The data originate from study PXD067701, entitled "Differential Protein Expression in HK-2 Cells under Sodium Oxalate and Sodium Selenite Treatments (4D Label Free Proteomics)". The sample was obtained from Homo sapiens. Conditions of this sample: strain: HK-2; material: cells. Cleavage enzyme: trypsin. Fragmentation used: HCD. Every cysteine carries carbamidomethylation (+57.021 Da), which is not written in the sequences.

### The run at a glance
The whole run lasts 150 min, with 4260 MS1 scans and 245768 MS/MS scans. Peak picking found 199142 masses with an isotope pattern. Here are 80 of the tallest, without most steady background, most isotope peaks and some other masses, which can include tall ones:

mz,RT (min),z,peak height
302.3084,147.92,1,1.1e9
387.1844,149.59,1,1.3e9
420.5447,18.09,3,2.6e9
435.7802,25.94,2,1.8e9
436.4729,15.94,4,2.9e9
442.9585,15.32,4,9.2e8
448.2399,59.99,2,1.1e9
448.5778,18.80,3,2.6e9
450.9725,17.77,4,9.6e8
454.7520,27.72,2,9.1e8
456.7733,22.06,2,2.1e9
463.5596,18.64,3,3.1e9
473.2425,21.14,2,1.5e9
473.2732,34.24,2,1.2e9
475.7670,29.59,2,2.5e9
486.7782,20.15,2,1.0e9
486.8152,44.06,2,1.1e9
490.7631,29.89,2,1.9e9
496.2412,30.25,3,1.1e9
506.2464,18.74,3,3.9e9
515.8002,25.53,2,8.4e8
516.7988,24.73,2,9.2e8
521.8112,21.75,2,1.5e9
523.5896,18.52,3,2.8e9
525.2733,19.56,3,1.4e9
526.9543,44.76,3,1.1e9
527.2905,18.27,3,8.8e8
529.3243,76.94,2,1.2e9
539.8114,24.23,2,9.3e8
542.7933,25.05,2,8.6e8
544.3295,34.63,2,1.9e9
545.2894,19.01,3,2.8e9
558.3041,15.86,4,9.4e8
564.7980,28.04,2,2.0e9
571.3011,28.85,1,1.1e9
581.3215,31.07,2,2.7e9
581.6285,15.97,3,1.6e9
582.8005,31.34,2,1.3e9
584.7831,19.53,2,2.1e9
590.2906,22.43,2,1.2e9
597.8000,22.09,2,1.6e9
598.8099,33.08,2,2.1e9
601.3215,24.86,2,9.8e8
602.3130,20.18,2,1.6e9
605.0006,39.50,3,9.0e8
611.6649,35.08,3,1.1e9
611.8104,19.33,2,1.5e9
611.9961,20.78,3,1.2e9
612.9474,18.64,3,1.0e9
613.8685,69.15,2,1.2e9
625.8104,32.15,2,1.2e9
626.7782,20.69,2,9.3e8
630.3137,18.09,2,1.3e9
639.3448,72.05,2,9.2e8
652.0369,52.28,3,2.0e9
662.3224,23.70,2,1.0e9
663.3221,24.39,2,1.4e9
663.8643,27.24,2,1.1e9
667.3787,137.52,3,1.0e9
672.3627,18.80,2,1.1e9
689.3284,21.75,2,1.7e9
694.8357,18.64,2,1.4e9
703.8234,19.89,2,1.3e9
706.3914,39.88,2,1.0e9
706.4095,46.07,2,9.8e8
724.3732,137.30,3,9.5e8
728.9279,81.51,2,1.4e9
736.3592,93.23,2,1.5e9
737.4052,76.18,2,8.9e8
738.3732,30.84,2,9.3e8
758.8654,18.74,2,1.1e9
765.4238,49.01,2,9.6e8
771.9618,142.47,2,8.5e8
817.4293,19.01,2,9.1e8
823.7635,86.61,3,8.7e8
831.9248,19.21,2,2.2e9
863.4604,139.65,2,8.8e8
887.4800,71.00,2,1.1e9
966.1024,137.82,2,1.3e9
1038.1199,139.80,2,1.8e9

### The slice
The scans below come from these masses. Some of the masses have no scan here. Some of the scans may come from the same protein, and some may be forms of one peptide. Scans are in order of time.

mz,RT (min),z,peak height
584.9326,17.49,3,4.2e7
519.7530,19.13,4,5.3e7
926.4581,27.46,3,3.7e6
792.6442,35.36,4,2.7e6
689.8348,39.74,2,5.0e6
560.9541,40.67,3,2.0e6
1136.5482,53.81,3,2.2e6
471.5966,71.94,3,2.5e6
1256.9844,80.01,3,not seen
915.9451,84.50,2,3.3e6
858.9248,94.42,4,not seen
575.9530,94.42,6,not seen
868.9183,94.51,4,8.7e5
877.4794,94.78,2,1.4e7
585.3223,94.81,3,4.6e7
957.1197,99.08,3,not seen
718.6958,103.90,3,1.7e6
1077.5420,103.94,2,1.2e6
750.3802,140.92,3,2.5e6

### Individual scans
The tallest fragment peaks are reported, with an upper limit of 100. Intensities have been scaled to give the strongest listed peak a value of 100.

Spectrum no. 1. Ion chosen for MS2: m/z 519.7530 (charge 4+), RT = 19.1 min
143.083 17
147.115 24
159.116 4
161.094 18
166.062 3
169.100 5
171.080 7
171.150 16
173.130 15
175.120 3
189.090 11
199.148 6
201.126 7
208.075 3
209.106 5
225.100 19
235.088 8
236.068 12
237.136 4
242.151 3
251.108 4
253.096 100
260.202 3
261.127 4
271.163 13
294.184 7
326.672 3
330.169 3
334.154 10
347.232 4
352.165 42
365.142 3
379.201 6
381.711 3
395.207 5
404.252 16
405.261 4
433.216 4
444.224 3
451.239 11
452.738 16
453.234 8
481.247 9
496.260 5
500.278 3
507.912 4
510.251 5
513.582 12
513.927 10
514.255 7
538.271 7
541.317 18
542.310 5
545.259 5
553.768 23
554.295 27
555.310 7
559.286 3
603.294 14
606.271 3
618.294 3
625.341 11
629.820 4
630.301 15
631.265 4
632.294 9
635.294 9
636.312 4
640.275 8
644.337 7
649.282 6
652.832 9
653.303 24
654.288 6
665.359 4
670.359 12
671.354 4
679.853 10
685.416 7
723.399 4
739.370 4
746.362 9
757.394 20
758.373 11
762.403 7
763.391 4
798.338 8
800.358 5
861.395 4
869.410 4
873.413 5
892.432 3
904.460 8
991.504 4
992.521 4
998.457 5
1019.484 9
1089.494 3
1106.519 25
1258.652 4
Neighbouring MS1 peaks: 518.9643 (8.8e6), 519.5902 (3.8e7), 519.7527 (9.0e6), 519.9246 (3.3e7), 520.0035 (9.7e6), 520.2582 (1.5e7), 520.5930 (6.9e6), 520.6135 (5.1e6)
Possible identities:
1) STSSSCHAPAVTQHAPYFK (98%)
Source protein: Thioredoxin-dependent peroxide reductase, mitochondrial (PRDX3, P30048)
Peaks accounted for: y1 = 147.115, a2 = 161.094, y5 = 625.341, b2 = 189.090, y6 = 762.403, b2-H2O = 171.080, y2 = 294.184, b13-NH3++ = 649.282, y8++ = 496.260, y8 = 991.504, y12++ = 665.359, y16-NH3++ = 892.432, b7-H2O++ = 365.142

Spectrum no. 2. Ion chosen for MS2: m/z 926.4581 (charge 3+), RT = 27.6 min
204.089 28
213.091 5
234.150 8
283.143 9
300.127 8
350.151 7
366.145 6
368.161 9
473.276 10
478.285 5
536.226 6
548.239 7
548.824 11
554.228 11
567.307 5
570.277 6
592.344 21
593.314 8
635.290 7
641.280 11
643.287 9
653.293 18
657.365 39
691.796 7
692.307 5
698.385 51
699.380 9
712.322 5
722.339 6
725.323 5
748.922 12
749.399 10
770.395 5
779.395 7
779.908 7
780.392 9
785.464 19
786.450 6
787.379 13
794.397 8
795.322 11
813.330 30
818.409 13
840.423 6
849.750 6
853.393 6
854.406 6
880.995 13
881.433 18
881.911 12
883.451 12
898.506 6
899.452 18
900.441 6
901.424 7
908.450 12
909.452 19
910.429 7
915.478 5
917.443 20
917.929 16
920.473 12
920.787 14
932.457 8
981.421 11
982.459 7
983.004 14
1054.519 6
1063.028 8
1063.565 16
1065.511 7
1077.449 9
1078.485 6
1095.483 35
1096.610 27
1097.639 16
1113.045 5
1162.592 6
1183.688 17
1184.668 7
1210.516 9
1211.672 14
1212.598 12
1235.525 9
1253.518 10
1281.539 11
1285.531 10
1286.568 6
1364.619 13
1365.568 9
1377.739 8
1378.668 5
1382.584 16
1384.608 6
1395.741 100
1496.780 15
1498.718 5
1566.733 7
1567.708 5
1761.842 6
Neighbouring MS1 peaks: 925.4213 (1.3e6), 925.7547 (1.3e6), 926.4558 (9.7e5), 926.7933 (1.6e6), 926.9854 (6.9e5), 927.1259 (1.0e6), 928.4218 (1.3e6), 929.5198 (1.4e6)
Possible identities:
1) ETHGEVCPANWTPDSPTIKPSPAASK (99%)
Source protein: Thioredoxin-dependent peroxide reductase, mitochondrial (PRDX3, P30048)
Peaks accounted for: y14 = 1395.741, y14++ = 698.385, y7 = 657.365, b10 = 1095.483, b7 = 813.330, b4-H2O++ = 204.089, y12++ = 592.344, y8 = 785.464, b6 = 653.293, y12 = 1183.688, b12 = 1382.584, y15 = 1496.780, y19++ = 983.004, prec-NH3+++ = 920.787, y15++ = 748.922, b7-H2O = 795.322, b11++ = 641.280, b5 = 554.228, b9 = 981.421, y11++ = 548.824, b11 = 1281.539, y5 = 473.276, b12-NH3 = 1365.568, b10-H2O = 1077.449, internal PAN = 283.143, b3 = 368.161, y2 = 234.150, y14-H2O = 1377.739, y20++ = 1063.028, b10++ = 548.239, b3-H2O = 350.151, b6-H2O = 635.290, b12++ = 691.796, y20-NH3++ = 1054.519, b5-H2O = 536.226, internal PANWT = 570.277, b4++ = 213.091

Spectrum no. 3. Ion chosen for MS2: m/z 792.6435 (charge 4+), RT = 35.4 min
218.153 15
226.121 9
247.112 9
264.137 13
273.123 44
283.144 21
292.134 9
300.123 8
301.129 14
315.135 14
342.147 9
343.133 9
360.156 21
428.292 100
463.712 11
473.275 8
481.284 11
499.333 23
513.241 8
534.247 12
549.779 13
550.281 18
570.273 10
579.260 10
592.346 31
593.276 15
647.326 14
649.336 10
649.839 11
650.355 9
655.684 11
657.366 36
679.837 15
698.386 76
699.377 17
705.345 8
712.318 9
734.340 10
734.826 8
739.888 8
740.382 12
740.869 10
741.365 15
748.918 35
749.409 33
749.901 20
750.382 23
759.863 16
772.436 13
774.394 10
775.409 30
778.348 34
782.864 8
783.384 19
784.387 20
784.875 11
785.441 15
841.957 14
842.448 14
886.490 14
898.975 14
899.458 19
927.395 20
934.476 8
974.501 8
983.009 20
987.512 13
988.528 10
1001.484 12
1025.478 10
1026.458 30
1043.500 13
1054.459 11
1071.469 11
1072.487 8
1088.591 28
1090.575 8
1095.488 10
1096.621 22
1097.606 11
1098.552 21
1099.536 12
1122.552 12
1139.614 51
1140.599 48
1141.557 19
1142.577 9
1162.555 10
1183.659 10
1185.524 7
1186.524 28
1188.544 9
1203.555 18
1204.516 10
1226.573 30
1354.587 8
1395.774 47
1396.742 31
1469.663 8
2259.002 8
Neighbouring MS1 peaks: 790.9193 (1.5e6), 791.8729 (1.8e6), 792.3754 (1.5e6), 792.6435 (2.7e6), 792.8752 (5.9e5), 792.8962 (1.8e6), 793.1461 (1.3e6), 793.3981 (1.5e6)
Compared with scan 2, the neutral mass is about 390.19 Da heavier. Shared peaks include that scan's y5, y7, y12++, y14++, y15++ and y19++. Shifted by that mass: that scan's b6 to 1043.500 (b9 here).
Possible identities:
1) QYVETHGEVCPANWTPDSPTIKPSPAASK (90%)
Source protein: Thioredoxin-dependent peroxide reductase, mitochondrial (PRDX3, P30048)
Peaks accounted for: y14++ = 698.386, y14 = 1395.774, y7 = 657.366, y15++ = 748.918, y12++ = 592.346, b9-NH3 = 1026.458, y11 = 1096.621, internal PAN = 283.144, y19++ = 983.009, b8-NH3 = 927.395, y8 = 785.441, y17++ = 898.975, y16++ = 841.957, b9 = 1043.500, a2 = 264.137, y15-NH3++ = 740.382, y13++ = 649.839, y19+++ = 655.684, b8-H2O++ = 463.712, b9-H2O = 1025.478, internal PANWT = 570.273, y12 = 1183.659, b13-H2O++ = 734.340, b2 = 292.134, b9-H2O++ = 513.241, b12-NH3 = 1354.587, b13-NH3++ = 734.826, internal PDS = 300.123, y15-H2O++ = 739.888, y19-NH3++ = 974.501, y5 = 473.275, y18++ = 934.476, b10-H2O = 1185.524

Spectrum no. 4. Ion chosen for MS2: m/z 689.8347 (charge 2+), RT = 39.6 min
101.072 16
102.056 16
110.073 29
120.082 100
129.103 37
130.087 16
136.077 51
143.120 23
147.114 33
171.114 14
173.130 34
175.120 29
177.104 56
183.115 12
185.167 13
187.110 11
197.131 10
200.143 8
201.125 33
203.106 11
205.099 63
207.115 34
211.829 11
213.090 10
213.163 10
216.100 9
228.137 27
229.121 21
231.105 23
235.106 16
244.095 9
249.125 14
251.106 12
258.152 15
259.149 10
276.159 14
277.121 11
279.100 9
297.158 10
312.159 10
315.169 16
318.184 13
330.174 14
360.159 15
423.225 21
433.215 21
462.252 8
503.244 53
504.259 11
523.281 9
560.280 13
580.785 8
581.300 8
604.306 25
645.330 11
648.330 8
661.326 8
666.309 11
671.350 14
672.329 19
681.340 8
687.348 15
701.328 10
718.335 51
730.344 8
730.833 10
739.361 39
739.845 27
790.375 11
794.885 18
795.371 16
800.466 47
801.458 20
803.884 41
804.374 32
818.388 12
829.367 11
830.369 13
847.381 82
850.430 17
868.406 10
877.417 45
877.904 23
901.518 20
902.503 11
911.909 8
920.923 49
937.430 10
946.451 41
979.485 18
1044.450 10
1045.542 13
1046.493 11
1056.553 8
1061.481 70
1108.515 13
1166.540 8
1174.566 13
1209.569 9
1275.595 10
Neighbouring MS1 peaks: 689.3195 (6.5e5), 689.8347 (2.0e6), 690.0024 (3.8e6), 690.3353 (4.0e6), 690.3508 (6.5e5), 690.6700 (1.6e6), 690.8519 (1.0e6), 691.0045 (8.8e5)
Possible identities:
1) GFLDVENTPCAR (99%)
Source protein: Cytochrome c oxidase assembly protein COX20, mitochondrial (COX20, Q5RI15)
Peaks accounted for: imm F = 120.082, y7 = 847.381, y9 = 1061.481, b2 = 205.099, a2 = 177.104, y4 = 503.244, y6 = 718.335, y8 = 946.451, y1 = 175.120, b4 = 433.215, imm E = 102.056, y10 = 1174.566, b3 = 318.184, y7-H2O = 829.367, y9-NH3 = 1044.450, b6 = 661.326

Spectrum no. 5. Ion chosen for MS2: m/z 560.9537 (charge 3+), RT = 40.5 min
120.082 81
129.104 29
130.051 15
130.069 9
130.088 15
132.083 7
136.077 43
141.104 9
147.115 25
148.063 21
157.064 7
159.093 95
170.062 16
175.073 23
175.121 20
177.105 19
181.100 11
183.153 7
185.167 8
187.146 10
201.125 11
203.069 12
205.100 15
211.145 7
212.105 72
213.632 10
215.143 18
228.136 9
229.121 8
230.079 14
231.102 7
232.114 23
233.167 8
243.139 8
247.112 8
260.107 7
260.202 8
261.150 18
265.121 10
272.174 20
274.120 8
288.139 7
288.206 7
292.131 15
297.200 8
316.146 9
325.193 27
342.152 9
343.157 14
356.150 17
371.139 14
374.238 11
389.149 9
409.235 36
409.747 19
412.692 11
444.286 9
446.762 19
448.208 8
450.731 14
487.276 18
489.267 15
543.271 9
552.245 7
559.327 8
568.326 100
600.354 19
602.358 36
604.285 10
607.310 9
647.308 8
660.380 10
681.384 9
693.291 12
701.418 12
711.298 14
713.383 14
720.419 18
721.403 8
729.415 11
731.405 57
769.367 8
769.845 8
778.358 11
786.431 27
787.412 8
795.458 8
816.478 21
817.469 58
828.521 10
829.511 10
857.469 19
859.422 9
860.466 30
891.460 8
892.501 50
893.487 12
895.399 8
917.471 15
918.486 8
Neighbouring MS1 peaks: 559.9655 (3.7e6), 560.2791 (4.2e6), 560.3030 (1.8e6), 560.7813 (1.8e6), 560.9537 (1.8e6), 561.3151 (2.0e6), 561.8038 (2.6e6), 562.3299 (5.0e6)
Possible identities:
1) DSHFSHLAWINTPR (75%)
Source protein: Thioredoxin-dependent peroxide reductase, mitochondrial (PRDX3, P30048), if the peptide is right
Peaks accounted for: imm W = 159.093, imm F = 120.082, y6 = 786.431, a2 = 175.073, y2 = 272.174, y1 = 175.121, y7 = 857.469, y5 = 600.354, y4 = 487.276, b6++ = 356.150, b6 = 711.298, b2 = 203.069, b6-H2O = 693.291, b7++ = 412.692, b8++ = 448.208, b8 = 895.399

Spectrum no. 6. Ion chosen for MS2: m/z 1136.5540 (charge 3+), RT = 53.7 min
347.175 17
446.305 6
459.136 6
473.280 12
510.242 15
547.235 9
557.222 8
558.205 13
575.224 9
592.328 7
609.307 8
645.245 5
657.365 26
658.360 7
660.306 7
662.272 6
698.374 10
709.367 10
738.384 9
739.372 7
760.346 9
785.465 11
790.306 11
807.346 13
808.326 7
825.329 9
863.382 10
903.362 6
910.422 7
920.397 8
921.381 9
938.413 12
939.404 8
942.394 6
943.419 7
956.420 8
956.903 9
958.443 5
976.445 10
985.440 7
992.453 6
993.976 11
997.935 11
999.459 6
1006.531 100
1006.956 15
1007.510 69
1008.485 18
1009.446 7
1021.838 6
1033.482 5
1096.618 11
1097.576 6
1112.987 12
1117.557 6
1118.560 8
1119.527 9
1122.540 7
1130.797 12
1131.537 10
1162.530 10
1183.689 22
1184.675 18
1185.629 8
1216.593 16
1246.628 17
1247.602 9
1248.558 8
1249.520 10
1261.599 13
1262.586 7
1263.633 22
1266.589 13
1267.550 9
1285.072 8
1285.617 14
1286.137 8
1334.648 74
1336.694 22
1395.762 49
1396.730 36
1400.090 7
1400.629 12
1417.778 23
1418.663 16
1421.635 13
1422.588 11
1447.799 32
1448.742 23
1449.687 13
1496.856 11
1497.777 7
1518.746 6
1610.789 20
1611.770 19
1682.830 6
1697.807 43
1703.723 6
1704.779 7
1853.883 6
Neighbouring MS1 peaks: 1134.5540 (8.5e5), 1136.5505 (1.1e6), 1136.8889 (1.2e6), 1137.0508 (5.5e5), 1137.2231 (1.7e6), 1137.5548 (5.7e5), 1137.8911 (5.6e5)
Possible identities: no reliable match

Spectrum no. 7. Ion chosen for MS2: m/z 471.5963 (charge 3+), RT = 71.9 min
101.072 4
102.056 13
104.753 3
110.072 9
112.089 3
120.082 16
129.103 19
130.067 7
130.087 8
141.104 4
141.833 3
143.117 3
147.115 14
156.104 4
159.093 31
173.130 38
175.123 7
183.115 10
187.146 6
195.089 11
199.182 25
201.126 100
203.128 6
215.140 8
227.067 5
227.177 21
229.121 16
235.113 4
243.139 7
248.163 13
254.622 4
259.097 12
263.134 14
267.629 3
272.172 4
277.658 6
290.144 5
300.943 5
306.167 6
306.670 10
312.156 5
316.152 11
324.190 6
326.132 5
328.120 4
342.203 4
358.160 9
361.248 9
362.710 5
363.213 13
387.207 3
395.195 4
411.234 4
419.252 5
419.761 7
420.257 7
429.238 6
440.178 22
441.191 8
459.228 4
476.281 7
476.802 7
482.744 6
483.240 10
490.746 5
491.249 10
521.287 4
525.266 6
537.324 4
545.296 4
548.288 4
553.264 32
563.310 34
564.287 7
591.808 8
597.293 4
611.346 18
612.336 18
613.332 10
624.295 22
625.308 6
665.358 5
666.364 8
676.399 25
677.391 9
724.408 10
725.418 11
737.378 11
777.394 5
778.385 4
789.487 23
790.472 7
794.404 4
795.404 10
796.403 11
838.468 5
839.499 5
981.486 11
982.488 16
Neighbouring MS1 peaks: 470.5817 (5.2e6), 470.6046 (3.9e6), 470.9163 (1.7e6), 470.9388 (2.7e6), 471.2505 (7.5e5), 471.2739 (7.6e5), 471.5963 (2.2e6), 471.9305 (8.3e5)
Possible identities:
1) GHMNIALLSDLTK (99%)
Source protein: Thioredoxin-dependent peroxide reductase, mitochondrial (PRDX3, P30048)
Peaks accounted for: y5 = 563.310, b5 = 553.264, y6 = 676.399, y7 = 789.487, b4 = 440.178, b6 = 624.295, y1-H2O = 129.103, y1 = 147.115, y2 = 248.163, b2 = 195.089, b7 = 737.378, internal LSD = 316.152, imm H = 110.072, y3 = 361.248, y1-NH3 = 130.087, y4 = 476.281, a5 = 525.266, b12-NH3++ = 625.308, internal LLSD = 429.238, b3 = 326.132, y5-H2O = 545.296

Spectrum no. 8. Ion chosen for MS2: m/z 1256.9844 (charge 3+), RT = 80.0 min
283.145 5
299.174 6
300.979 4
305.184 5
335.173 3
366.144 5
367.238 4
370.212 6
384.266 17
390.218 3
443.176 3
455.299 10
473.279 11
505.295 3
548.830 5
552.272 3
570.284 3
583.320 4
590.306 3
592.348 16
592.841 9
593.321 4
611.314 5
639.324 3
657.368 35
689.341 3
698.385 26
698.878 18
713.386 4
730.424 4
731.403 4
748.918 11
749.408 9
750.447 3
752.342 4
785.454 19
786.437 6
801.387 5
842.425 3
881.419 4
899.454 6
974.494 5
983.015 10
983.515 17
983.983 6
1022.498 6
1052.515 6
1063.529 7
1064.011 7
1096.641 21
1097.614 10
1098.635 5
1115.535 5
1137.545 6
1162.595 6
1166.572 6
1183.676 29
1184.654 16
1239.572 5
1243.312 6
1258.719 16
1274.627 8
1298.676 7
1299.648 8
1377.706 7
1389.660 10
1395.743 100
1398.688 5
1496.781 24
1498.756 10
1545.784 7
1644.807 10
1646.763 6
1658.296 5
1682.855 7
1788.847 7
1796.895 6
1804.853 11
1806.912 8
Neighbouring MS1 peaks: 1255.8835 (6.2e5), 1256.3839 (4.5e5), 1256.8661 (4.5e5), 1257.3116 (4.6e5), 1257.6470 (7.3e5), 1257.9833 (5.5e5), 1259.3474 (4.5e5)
Relative to scan 3, this peptide measures about 601.39 Da heavier. Shared peaks include scan 3's y5, y7, y8, y11, y12, y12++, y14++ and y19++.
Possible identities:
1) LVK(carb)AFQYVETHGEVCPANWTPDSPTIKPSPAASK (80%)
2) (carb)-LVKAFQYVETHGEVCPANWTPDSPTIKPSPAASK (10%)
Source protein: Thioredoxin-dependent peroxide reductase, mitochondrial (PRDX3, P30048)
Peaks accounted for, taking the likeliest candidate: y14 = 1395.743, y7 = 657.368, y12 = 1183.676, y14++ = 698.385, y15 = 1496.781, y11 = 1096.641, y8 = 785.454, b3 = 384.266, y19++ isotope = 983.515, y12++ = 592.348, b15 = 1804.853, y5 = 473.279, y19++ = 983.015, b14 = 1644.807, b4 = 455.299, y16 = 1682.855, y13 = 1298.676, b13 = 1545.784, y17 = 1796.895, y3 = 305.184, y11++ = 548.830, y19-NH3++ = 974.494, b6-NH3 = 713.386, b6 = 730.424, b3-NH3 = 367.238, internal CPAN = 443.176, internal K(carb)AF = 390.218

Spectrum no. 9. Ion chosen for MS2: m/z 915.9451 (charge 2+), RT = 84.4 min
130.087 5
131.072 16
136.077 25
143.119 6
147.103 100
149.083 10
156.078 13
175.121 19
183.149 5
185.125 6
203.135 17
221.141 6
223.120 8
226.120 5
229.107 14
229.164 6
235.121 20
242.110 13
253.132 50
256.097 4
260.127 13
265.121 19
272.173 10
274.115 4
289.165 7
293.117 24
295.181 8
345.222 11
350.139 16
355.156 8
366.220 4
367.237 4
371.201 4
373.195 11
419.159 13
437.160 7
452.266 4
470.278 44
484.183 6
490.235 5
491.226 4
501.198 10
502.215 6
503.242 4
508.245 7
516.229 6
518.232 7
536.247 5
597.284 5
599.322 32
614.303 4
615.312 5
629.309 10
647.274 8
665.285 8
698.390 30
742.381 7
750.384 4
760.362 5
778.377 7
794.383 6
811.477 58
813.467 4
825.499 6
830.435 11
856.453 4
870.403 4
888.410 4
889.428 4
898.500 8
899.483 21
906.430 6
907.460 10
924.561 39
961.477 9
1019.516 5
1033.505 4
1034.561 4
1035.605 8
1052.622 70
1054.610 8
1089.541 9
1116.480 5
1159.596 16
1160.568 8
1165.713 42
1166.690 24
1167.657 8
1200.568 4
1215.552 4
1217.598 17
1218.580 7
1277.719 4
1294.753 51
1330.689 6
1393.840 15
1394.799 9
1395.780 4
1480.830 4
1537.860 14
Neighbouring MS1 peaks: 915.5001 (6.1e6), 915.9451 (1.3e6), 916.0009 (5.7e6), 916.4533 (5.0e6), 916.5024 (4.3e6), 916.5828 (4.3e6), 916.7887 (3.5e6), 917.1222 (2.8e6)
Possible identities:
1) DAENAIQQMGGQWLGGR (50%)
Source protein: Cytotoxic granule associated RNA binding protein TIA1 (TIA1, P31483), if the peptide is right
Peaks accounted for: y1 = 175.121, y11 = 1217.598, y8 = 830.435, b5 = 501.198, y10 = 1089.541, y9 = 961.477, y3 = 289.165, y12 = 1330.689, y11-NH3 = 1200.568, b8 = 870.403

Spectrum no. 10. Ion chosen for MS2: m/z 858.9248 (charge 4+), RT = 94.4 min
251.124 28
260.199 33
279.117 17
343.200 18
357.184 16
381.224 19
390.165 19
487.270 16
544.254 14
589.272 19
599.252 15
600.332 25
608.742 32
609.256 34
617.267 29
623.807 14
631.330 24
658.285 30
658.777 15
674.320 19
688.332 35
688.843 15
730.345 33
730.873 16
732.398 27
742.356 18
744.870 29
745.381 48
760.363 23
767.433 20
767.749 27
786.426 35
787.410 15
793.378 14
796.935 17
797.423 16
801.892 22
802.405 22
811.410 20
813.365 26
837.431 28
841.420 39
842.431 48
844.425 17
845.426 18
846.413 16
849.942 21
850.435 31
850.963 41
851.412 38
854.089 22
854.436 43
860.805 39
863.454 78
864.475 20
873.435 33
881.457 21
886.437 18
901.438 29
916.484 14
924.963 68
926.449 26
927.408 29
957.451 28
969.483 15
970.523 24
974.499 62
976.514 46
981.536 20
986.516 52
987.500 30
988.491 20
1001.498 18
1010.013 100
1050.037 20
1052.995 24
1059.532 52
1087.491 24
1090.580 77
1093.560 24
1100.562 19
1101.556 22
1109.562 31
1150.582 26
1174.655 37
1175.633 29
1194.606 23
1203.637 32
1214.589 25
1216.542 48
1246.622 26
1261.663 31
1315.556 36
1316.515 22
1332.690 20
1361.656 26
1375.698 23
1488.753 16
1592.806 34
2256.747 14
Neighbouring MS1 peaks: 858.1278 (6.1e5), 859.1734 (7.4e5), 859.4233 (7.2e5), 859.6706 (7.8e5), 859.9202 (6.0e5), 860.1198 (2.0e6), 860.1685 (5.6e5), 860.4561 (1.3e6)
Possible identities:
1) ANEFHDVNCEVVAVSVDSHFS(-h2o)HLAWINTPR (20%)
2) ANEFHDVNCEVVAVSVD(-h2o)SHFSHLAWINTPR (10%)
3) ANEFHDVNCEVVAVSVDS(-h2o)HFSHLAWINTPR (5%)
Source protein: Thioredoxin-dependent peroxide reductase, mitochondrial (PRDX3, P30048), if the peptide is right
Peaks accounted for, taking the likeliest candidate: y18++ = 1010.013, y9-NH3 = 1090.580, y16++ = 924.963, y17++ = 974.499, y19++ = 1059.532, b11 = 1315.556, y6 = 786.426, b10++ = 608.742, b11++ = 658.285, b8 = 927.408, b7 = 813.365, y15++ = 881.457, y20-NH3++ = 1100.562, y18-NH3++ = 1001.498, y4 = 487.270, y12++ = 730.873, b5 = 599.252

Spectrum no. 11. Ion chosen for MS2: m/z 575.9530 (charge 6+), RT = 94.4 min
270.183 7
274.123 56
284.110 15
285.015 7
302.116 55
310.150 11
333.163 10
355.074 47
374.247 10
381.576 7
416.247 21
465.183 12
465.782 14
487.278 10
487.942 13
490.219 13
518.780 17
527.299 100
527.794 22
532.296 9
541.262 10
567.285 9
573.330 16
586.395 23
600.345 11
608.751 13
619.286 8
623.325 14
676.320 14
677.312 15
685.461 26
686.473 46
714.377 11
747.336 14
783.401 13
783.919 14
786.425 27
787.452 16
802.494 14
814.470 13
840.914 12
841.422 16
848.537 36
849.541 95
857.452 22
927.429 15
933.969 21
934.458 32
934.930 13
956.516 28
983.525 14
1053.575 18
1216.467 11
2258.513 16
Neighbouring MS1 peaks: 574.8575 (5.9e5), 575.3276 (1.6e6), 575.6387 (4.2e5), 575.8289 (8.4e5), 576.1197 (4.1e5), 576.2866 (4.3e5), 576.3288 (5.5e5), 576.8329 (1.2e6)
Possible identities:
1) ANEFHDVNCEVVAVSVDSHFSHLAWINTPR (60%)
Source protein: Thioredoxin-dependent peroxide reductase, mitochondrial (PRDX3, P30048), if the peptide is right
Peaks accounted for: y6 = 786.425, y16++ = 933.969, y14++ isotope = 841.422, y13++ = 783.401, y14++ = 840.914, y5 = 600.345, b10 = 1216.467

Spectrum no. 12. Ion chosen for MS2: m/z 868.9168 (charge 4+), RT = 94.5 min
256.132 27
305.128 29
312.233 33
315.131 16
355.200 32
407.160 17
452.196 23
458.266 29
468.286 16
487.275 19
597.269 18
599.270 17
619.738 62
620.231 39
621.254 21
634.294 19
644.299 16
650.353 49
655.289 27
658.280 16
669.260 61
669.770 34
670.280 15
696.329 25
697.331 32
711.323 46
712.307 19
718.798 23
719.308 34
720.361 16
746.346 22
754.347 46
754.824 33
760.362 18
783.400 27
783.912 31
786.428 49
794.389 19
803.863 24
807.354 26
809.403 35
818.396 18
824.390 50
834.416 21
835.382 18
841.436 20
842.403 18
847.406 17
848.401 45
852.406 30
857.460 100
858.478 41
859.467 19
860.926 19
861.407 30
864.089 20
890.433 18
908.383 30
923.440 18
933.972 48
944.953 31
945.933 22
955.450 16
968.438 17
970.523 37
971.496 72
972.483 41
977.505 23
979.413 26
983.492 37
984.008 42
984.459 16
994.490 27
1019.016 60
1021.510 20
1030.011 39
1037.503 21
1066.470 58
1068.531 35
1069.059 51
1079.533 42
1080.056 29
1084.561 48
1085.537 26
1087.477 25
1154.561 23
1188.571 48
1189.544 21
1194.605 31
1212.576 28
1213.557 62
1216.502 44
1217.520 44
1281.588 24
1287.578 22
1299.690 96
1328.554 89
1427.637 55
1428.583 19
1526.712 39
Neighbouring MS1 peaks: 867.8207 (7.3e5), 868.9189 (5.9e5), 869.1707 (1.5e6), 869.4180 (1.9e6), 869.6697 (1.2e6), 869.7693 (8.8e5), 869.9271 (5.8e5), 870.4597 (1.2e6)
Possible identities:
1) ANEFHDVNCEVVAVSVDSHFSHLAWINTPR with a sodium ion in place of a proton (+21.982 Da) (unlocalised) (40%)
Source protein: Thioredoxin-dependent peroxide reductase, mitochondrial (PRDX3, P30048), if the peptide is right
Peaks accounted for: y7 = 857.460, b10++ = 619.738, b11++ = 669.260, y18++ = 1019.016, b19++ = 1066.470, y6 = 786.428, y16++ = 933.972, y17++ = 983.492, y13++ = 783.400, b14++ = 803.863, b12++ = 718.798, y15++ = 890.433, b3 = 315.131

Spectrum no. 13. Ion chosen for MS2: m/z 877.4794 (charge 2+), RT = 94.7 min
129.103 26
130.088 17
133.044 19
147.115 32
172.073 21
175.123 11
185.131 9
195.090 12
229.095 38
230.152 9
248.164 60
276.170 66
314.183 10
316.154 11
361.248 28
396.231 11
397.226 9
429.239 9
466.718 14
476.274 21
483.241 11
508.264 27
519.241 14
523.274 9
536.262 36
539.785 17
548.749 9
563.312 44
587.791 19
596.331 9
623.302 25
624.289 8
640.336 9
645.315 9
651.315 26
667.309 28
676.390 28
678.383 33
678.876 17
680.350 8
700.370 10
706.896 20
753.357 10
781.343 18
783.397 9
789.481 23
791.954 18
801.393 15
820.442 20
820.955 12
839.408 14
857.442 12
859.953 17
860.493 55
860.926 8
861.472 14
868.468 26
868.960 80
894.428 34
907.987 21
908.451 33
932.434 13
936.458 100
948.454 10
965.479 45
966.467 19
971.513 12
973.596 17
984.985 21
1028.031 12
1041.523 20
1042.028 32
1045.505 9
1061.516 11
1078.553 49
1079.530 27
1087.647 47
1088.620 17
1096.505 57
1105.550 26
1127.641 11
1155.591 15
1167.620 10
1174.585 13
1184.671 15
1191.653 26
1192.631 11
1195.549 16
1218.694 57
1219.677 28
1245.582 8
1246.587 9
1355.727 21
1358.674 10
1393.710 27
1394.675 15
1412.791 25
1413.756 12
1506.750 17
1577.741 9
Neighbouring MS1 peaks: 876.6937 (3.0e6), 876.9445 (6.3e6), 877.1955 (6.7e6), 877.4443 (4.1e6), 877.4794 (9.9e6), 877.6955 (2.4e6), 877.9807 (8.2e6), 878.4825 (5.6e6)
Against scan 7, this peptide measures about 341.18 Da heavier. The peaks in common include scan 7's y1, y2, y3, y4, y5, y6 and y7. Moved by the same mass: scan 7's b2 to 536.262 (b6 here), b3 to 667.309 (b7 here), b4 to 781.343 (b8 here), b5 to 894.428 (b9 here), b6 to 965.479 (b10 here).
Possible identities:
1) NGGLGHMNIALLSDLTK (99%)
Source protein: Thioredoxin-dependent peroxide reductase, mitochondrial (PRDX3, P30048)
Peaks accounted for: prec-NH3++ = 868.960, y2 = 248.164, y11 = 1218.694, y8 = 860.493, b11 = 1078.553, y10 = 1087.647, b10 = 965.479, y5 = 563.312, b3 = 229.095, b6 = 536.262, b9 = 894.428, y12++ = 678.383, y1 = 147.115, b7 = 667.309, y3 = 361.248, y6 = 676.390, b14 = 1393.710, a6 = 508.264, b12 = 1191.653, prec-H2O++ = 868.468, y1-H2O = 129.103, y13 = 1412.791, y7 = 789.481, b2 = 172.073, y12 = 1355.727, y4 = 476.274, y16++ = 820.442, y13++ = 706.896, b8 = 781.343, y15++ = 791.954, b15 = 1506.750, y1-NH3 = 130.088, y9 = 973.596, b11++ = 539.785, b6-NH3 = 519.241, b12-NH3 = 1174.585, internal GH = 195.090, b11-NH3 = 1061.516, internal LSD = 316.154, b10++ = 483.241, a8 = 753.357, b10-NH3 = 948.454, y2-H2O = 230.152, internal LLSD = 429.239, b12++ = 596.331, internal IA = 185.131

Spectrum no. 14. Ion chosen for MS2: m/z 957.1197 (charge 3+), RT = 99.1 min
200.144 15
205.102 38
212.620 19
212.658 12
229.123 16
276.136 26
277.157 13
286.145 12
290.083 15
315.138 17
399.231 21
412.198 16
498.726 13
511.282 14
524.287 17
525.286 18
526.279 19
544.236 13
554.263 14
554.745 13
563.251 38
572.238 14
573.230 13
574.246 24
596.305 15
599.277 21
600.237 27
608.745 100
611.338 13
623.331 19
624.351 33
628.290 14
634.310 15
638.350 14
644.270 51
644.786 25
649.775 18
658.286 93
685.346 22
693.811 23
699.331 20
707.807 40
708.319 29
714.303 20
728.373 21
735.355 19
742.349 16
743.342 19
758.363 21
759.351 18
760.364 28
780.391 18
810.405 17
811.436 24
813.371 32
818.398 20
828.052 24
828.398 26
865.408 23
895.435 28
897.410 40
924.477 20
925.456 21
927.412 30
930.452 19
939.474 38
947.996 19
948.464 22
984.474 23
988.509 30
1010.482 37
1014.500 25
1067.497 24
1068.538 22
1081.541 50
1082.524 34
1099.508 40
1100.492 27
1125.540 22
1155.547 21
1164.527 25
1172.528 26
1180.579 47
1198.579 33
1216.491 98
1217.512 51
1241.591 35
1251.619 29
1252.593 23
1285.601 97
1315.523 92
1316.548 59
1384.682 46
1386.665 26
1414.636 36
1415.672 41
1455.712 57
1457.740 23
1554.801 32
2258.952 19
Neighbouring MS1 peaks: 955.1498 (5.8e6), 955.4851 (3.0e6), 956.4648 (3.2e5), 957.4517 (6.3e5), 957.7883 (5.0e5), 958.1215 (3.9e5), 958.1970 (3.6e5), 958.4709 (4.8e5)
Possible identities:
1) ANEFHDVNCEVVAVSVDSHFSHLAW (99%)
Source protein: Thioredoxin-dependent peroxide reductase, mitochondrial (PRDX3, P30048)
Peaks accounted for: b10++ = 608.745, b10 = 1216.491, y11 = 1285.601, b11++ = 658.286, b11 = 1315.523, y13 = 1455.712, y10-H2O = 1180.579, y12 = 1384.682, b12++ = 707.807, y9 = 1099.508, y1 = 205.102, b12 = 1414.636, y10 = 1198.579, b7 = 813.371, y14 = 1554.801, b8 = 927.412, y6 = 760.364, b10-NH3++ = 600.237, y2 = 276.136, b21++ = 1172.528, y8 = 984.474, y13++ = 728.373, b6 = 714.303, y4 = 526.279, b13++ = 743.342, b11-NH3++ = 649.775, b3 = 315.138, y11-H2O++ = 634.310

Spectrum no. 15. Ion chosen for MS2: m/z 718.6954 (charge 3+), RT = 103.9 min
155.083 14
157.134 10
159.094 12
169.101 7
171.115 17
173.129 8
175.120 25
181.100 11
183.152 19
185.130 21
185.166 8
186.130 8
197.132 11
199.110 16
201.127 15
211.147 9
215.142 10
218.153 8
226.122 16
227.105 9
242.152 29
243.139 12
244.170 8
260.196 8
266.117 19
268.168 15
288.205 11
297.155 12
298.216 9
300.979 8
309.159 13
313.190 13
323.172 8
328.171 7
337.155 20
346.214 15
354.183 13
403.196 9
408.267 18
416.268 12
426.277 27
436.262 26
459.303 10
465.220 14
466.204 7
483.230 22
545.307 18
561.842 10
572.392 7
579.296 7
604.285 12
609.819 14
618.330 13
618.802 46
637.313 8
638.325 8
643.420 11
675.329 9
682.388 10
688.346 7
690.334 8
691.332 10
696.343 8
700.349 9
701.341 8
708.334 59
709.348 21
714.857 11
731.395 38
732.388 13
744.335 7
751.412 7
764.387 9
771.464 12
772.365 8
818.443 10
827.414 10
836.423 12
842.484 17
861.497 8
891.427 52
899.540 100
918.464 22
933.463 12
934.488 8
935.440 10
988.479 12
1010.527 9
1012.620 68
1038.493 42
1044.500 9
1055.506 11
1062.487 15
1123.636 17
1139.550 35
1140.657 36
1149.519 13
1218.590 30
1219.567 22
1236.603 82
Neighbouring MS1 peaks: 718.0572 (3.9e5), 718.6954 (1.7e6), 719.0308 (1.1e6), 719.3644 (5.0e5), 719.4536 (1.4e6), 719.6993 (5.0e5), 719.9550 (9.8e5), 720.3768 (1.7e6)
Possible identities:
1) EGPAQPGAPLPTFCWEQIR (99%)
Source protein: Fatty acid desaturase 3 (FADS3, Q9Y5Q0)
Peaks accounted for: y9 = 1236.603, b8 = 708.334, y6 = 891.427, y9++ = 618.802, y7 = 1038.493, y5 = 731.395, y8 = 1139.550, y9-H2O = 1218.590, internal PGAPL = 436.262, y1 = 175.120, b5 = 483.230, y9-NH3 = 1219.567, b10 = 918.464, b4-H2O = 337.155, b3-H2O = 266.117, y4 = 545.307, internal GPA = 226.122, b5-H2O = 465.220, internal GPAQ = 354.183, imm W = 159.094, y14++ = 836.423, y3 = 416.268, y11-H2O++ = 714.857, y2 = 288.205, y14-H2O++ = 827.414, y10++ = 675.329, internal PGAP = 323.172, b8-H2O = 690.334, b5-NH3 = 466.204
Probable co-eluting peptide: LAIQLGAQALLGAAK [z=2] - b2 = 185.130, y2 = 218.153, b3 = 298.216, y4 = 346.214, b4 = 426.277, y7 = 643.420, y10 = 899.540, y11 = 1012.620

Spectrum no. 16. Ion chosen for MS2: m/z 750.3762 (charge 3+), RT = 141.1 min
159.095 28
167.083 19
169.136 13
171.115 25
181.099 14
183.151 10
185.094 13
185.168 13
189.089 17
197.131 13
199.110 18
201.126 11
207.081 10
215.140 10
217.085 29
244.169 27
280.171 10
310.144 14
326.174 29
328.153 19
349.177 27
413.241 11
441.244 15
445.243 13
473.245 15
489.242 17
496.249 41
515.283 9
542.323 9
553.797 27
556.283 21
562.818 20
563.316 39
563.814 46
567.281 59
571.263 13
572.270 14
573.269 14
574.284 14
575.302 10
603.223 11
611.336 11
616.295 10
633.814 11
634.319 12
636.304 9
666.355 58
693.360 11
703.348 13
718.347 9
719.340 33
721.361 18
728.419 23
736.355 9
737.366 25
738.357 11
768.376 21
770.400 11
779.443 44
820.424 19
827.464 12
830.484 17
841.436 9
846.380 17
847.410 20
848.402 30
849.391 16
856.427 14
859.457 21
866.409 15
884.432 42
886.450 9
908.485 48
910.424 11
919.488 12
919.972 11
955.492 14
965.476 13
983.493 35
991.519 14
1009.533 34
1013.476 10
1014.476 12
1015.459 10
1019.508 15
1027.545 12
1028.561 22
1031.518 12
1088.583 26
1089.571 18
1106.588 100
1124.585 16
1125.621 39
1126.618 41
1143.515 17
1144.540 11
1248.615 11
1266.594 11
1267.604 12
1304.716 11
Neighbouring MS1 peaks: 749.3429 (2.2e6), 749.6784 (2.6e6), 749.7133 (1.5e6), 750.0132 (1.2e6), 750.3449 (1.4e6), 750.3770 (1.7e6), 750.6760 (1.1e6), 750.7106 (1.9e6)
Possible identities:
1) YPLDFTFVCPTEIVAFSDK (99%)
Source protein: Thioredoxin-dependent peroxide reductase, mitochondrial (PRDX3, P30048)
Peaks accounted for: y10 = 1106.588, y5 = 567.281, y6 = 666.355, y8 = 908.485, y7 = 779.443, b7 = 884.432, y4 = 496.249, b8 = 983.493, y9 = 1009.533, internal PLD = 326.174, y10++ = 553.797, y3 = 349.177, y10-H2O = 1088.583, b6 = 737.366, internal PTE = 328.153, internal PLDFTF = 721.361, y10-NH3 = 1089.571, b4 = 489.242, internal PLDF = 473.245, b7-H2O = 866.409, internal PTE-H2O = 310.144, y9-H2O = 991.519, y11++ isotope = 634.319, y11++ = 633.814, y11-H2O = 1248.615, b5 = 636.304

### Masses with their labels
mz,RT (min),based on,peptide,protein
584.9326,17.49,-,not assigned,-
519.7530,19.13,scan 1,STSSSCHAPAVTQHAPYFK,PRDX3
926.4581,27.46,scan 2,ETHGEVCPANWTPDSPTIKPSPAASK,PRDX3
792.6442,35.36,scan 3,QYVETHGEVCPANWTPDSPTIKPSPAASK,PRDX3
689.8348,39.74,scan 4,GFLDVENTPCAR,COX20
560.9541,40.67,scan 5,DSHFSHLAWINTPR (uncertain),"PRDX3, if the peptide is right"
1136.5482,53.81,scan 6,not assigned,-
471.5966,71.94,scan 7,GHMNIALLSDLTK,PRDX3
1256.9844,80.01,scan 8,LVK(carb)AFQYVETHGEVCPANWTPDSPTIKPSPAASK (site uncertain),PRDX3
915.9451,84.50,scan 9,DAENAIQQMGGQWLGGR (uncertain),"TIA1, if the peptide is right"
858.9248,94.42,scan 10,ANEFHDVNCEVVAVSVDSHFS(-h2o)HLAWINTPR (only a guess),"PRDX3, if the peptide is right"
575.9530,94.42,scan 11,ANEFHDVNCEVVAVSVDSHFSHLAWINTPR (uncertain),"PRDX3, if the peptide is right"
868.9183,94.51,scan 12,ANEFHDVNCEVVAVSVDSHFSHLAWINTPR with a sodium ion in place of a proton (+21.982 Da); the site is not settled (only a guess),"PRDX3, if the peptide is right"
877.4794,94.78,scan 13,NGGLGHMNIALLSDLTK,PRDX3
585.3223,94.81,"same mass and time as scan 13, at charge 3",NGGLGHMNIALLSDLTK,PRDX3
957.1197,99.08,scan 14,ANEFHDVNCEVVAVSVDSHFSHLAW,PRDX3
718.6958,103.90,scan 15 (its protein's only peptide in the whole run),EGPAQPGAPLPTFCWEQIR,FADS3 (rests on one peptide)
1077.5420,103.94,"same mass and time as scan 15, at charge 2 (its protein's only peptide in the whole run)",EGPAQPGAPLPTFCWEQIR,FADS3 (rests on one peptide)
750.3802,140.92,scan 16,YPLDFTFVCPTEIVAFSDK,PRDX3

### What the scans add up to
- Scans 1, 2, 3, 7, 8, 13, 14 and 16: 8 peptides of Thioredoxin-dependent peroxide reductase, mitochondrial (PRDX3, P30048). These scans cover residues 55-73, 100-143, 150-166 and 215-248 of its 256 residues. Scans 5, 10, 11 and 12 may belong here too.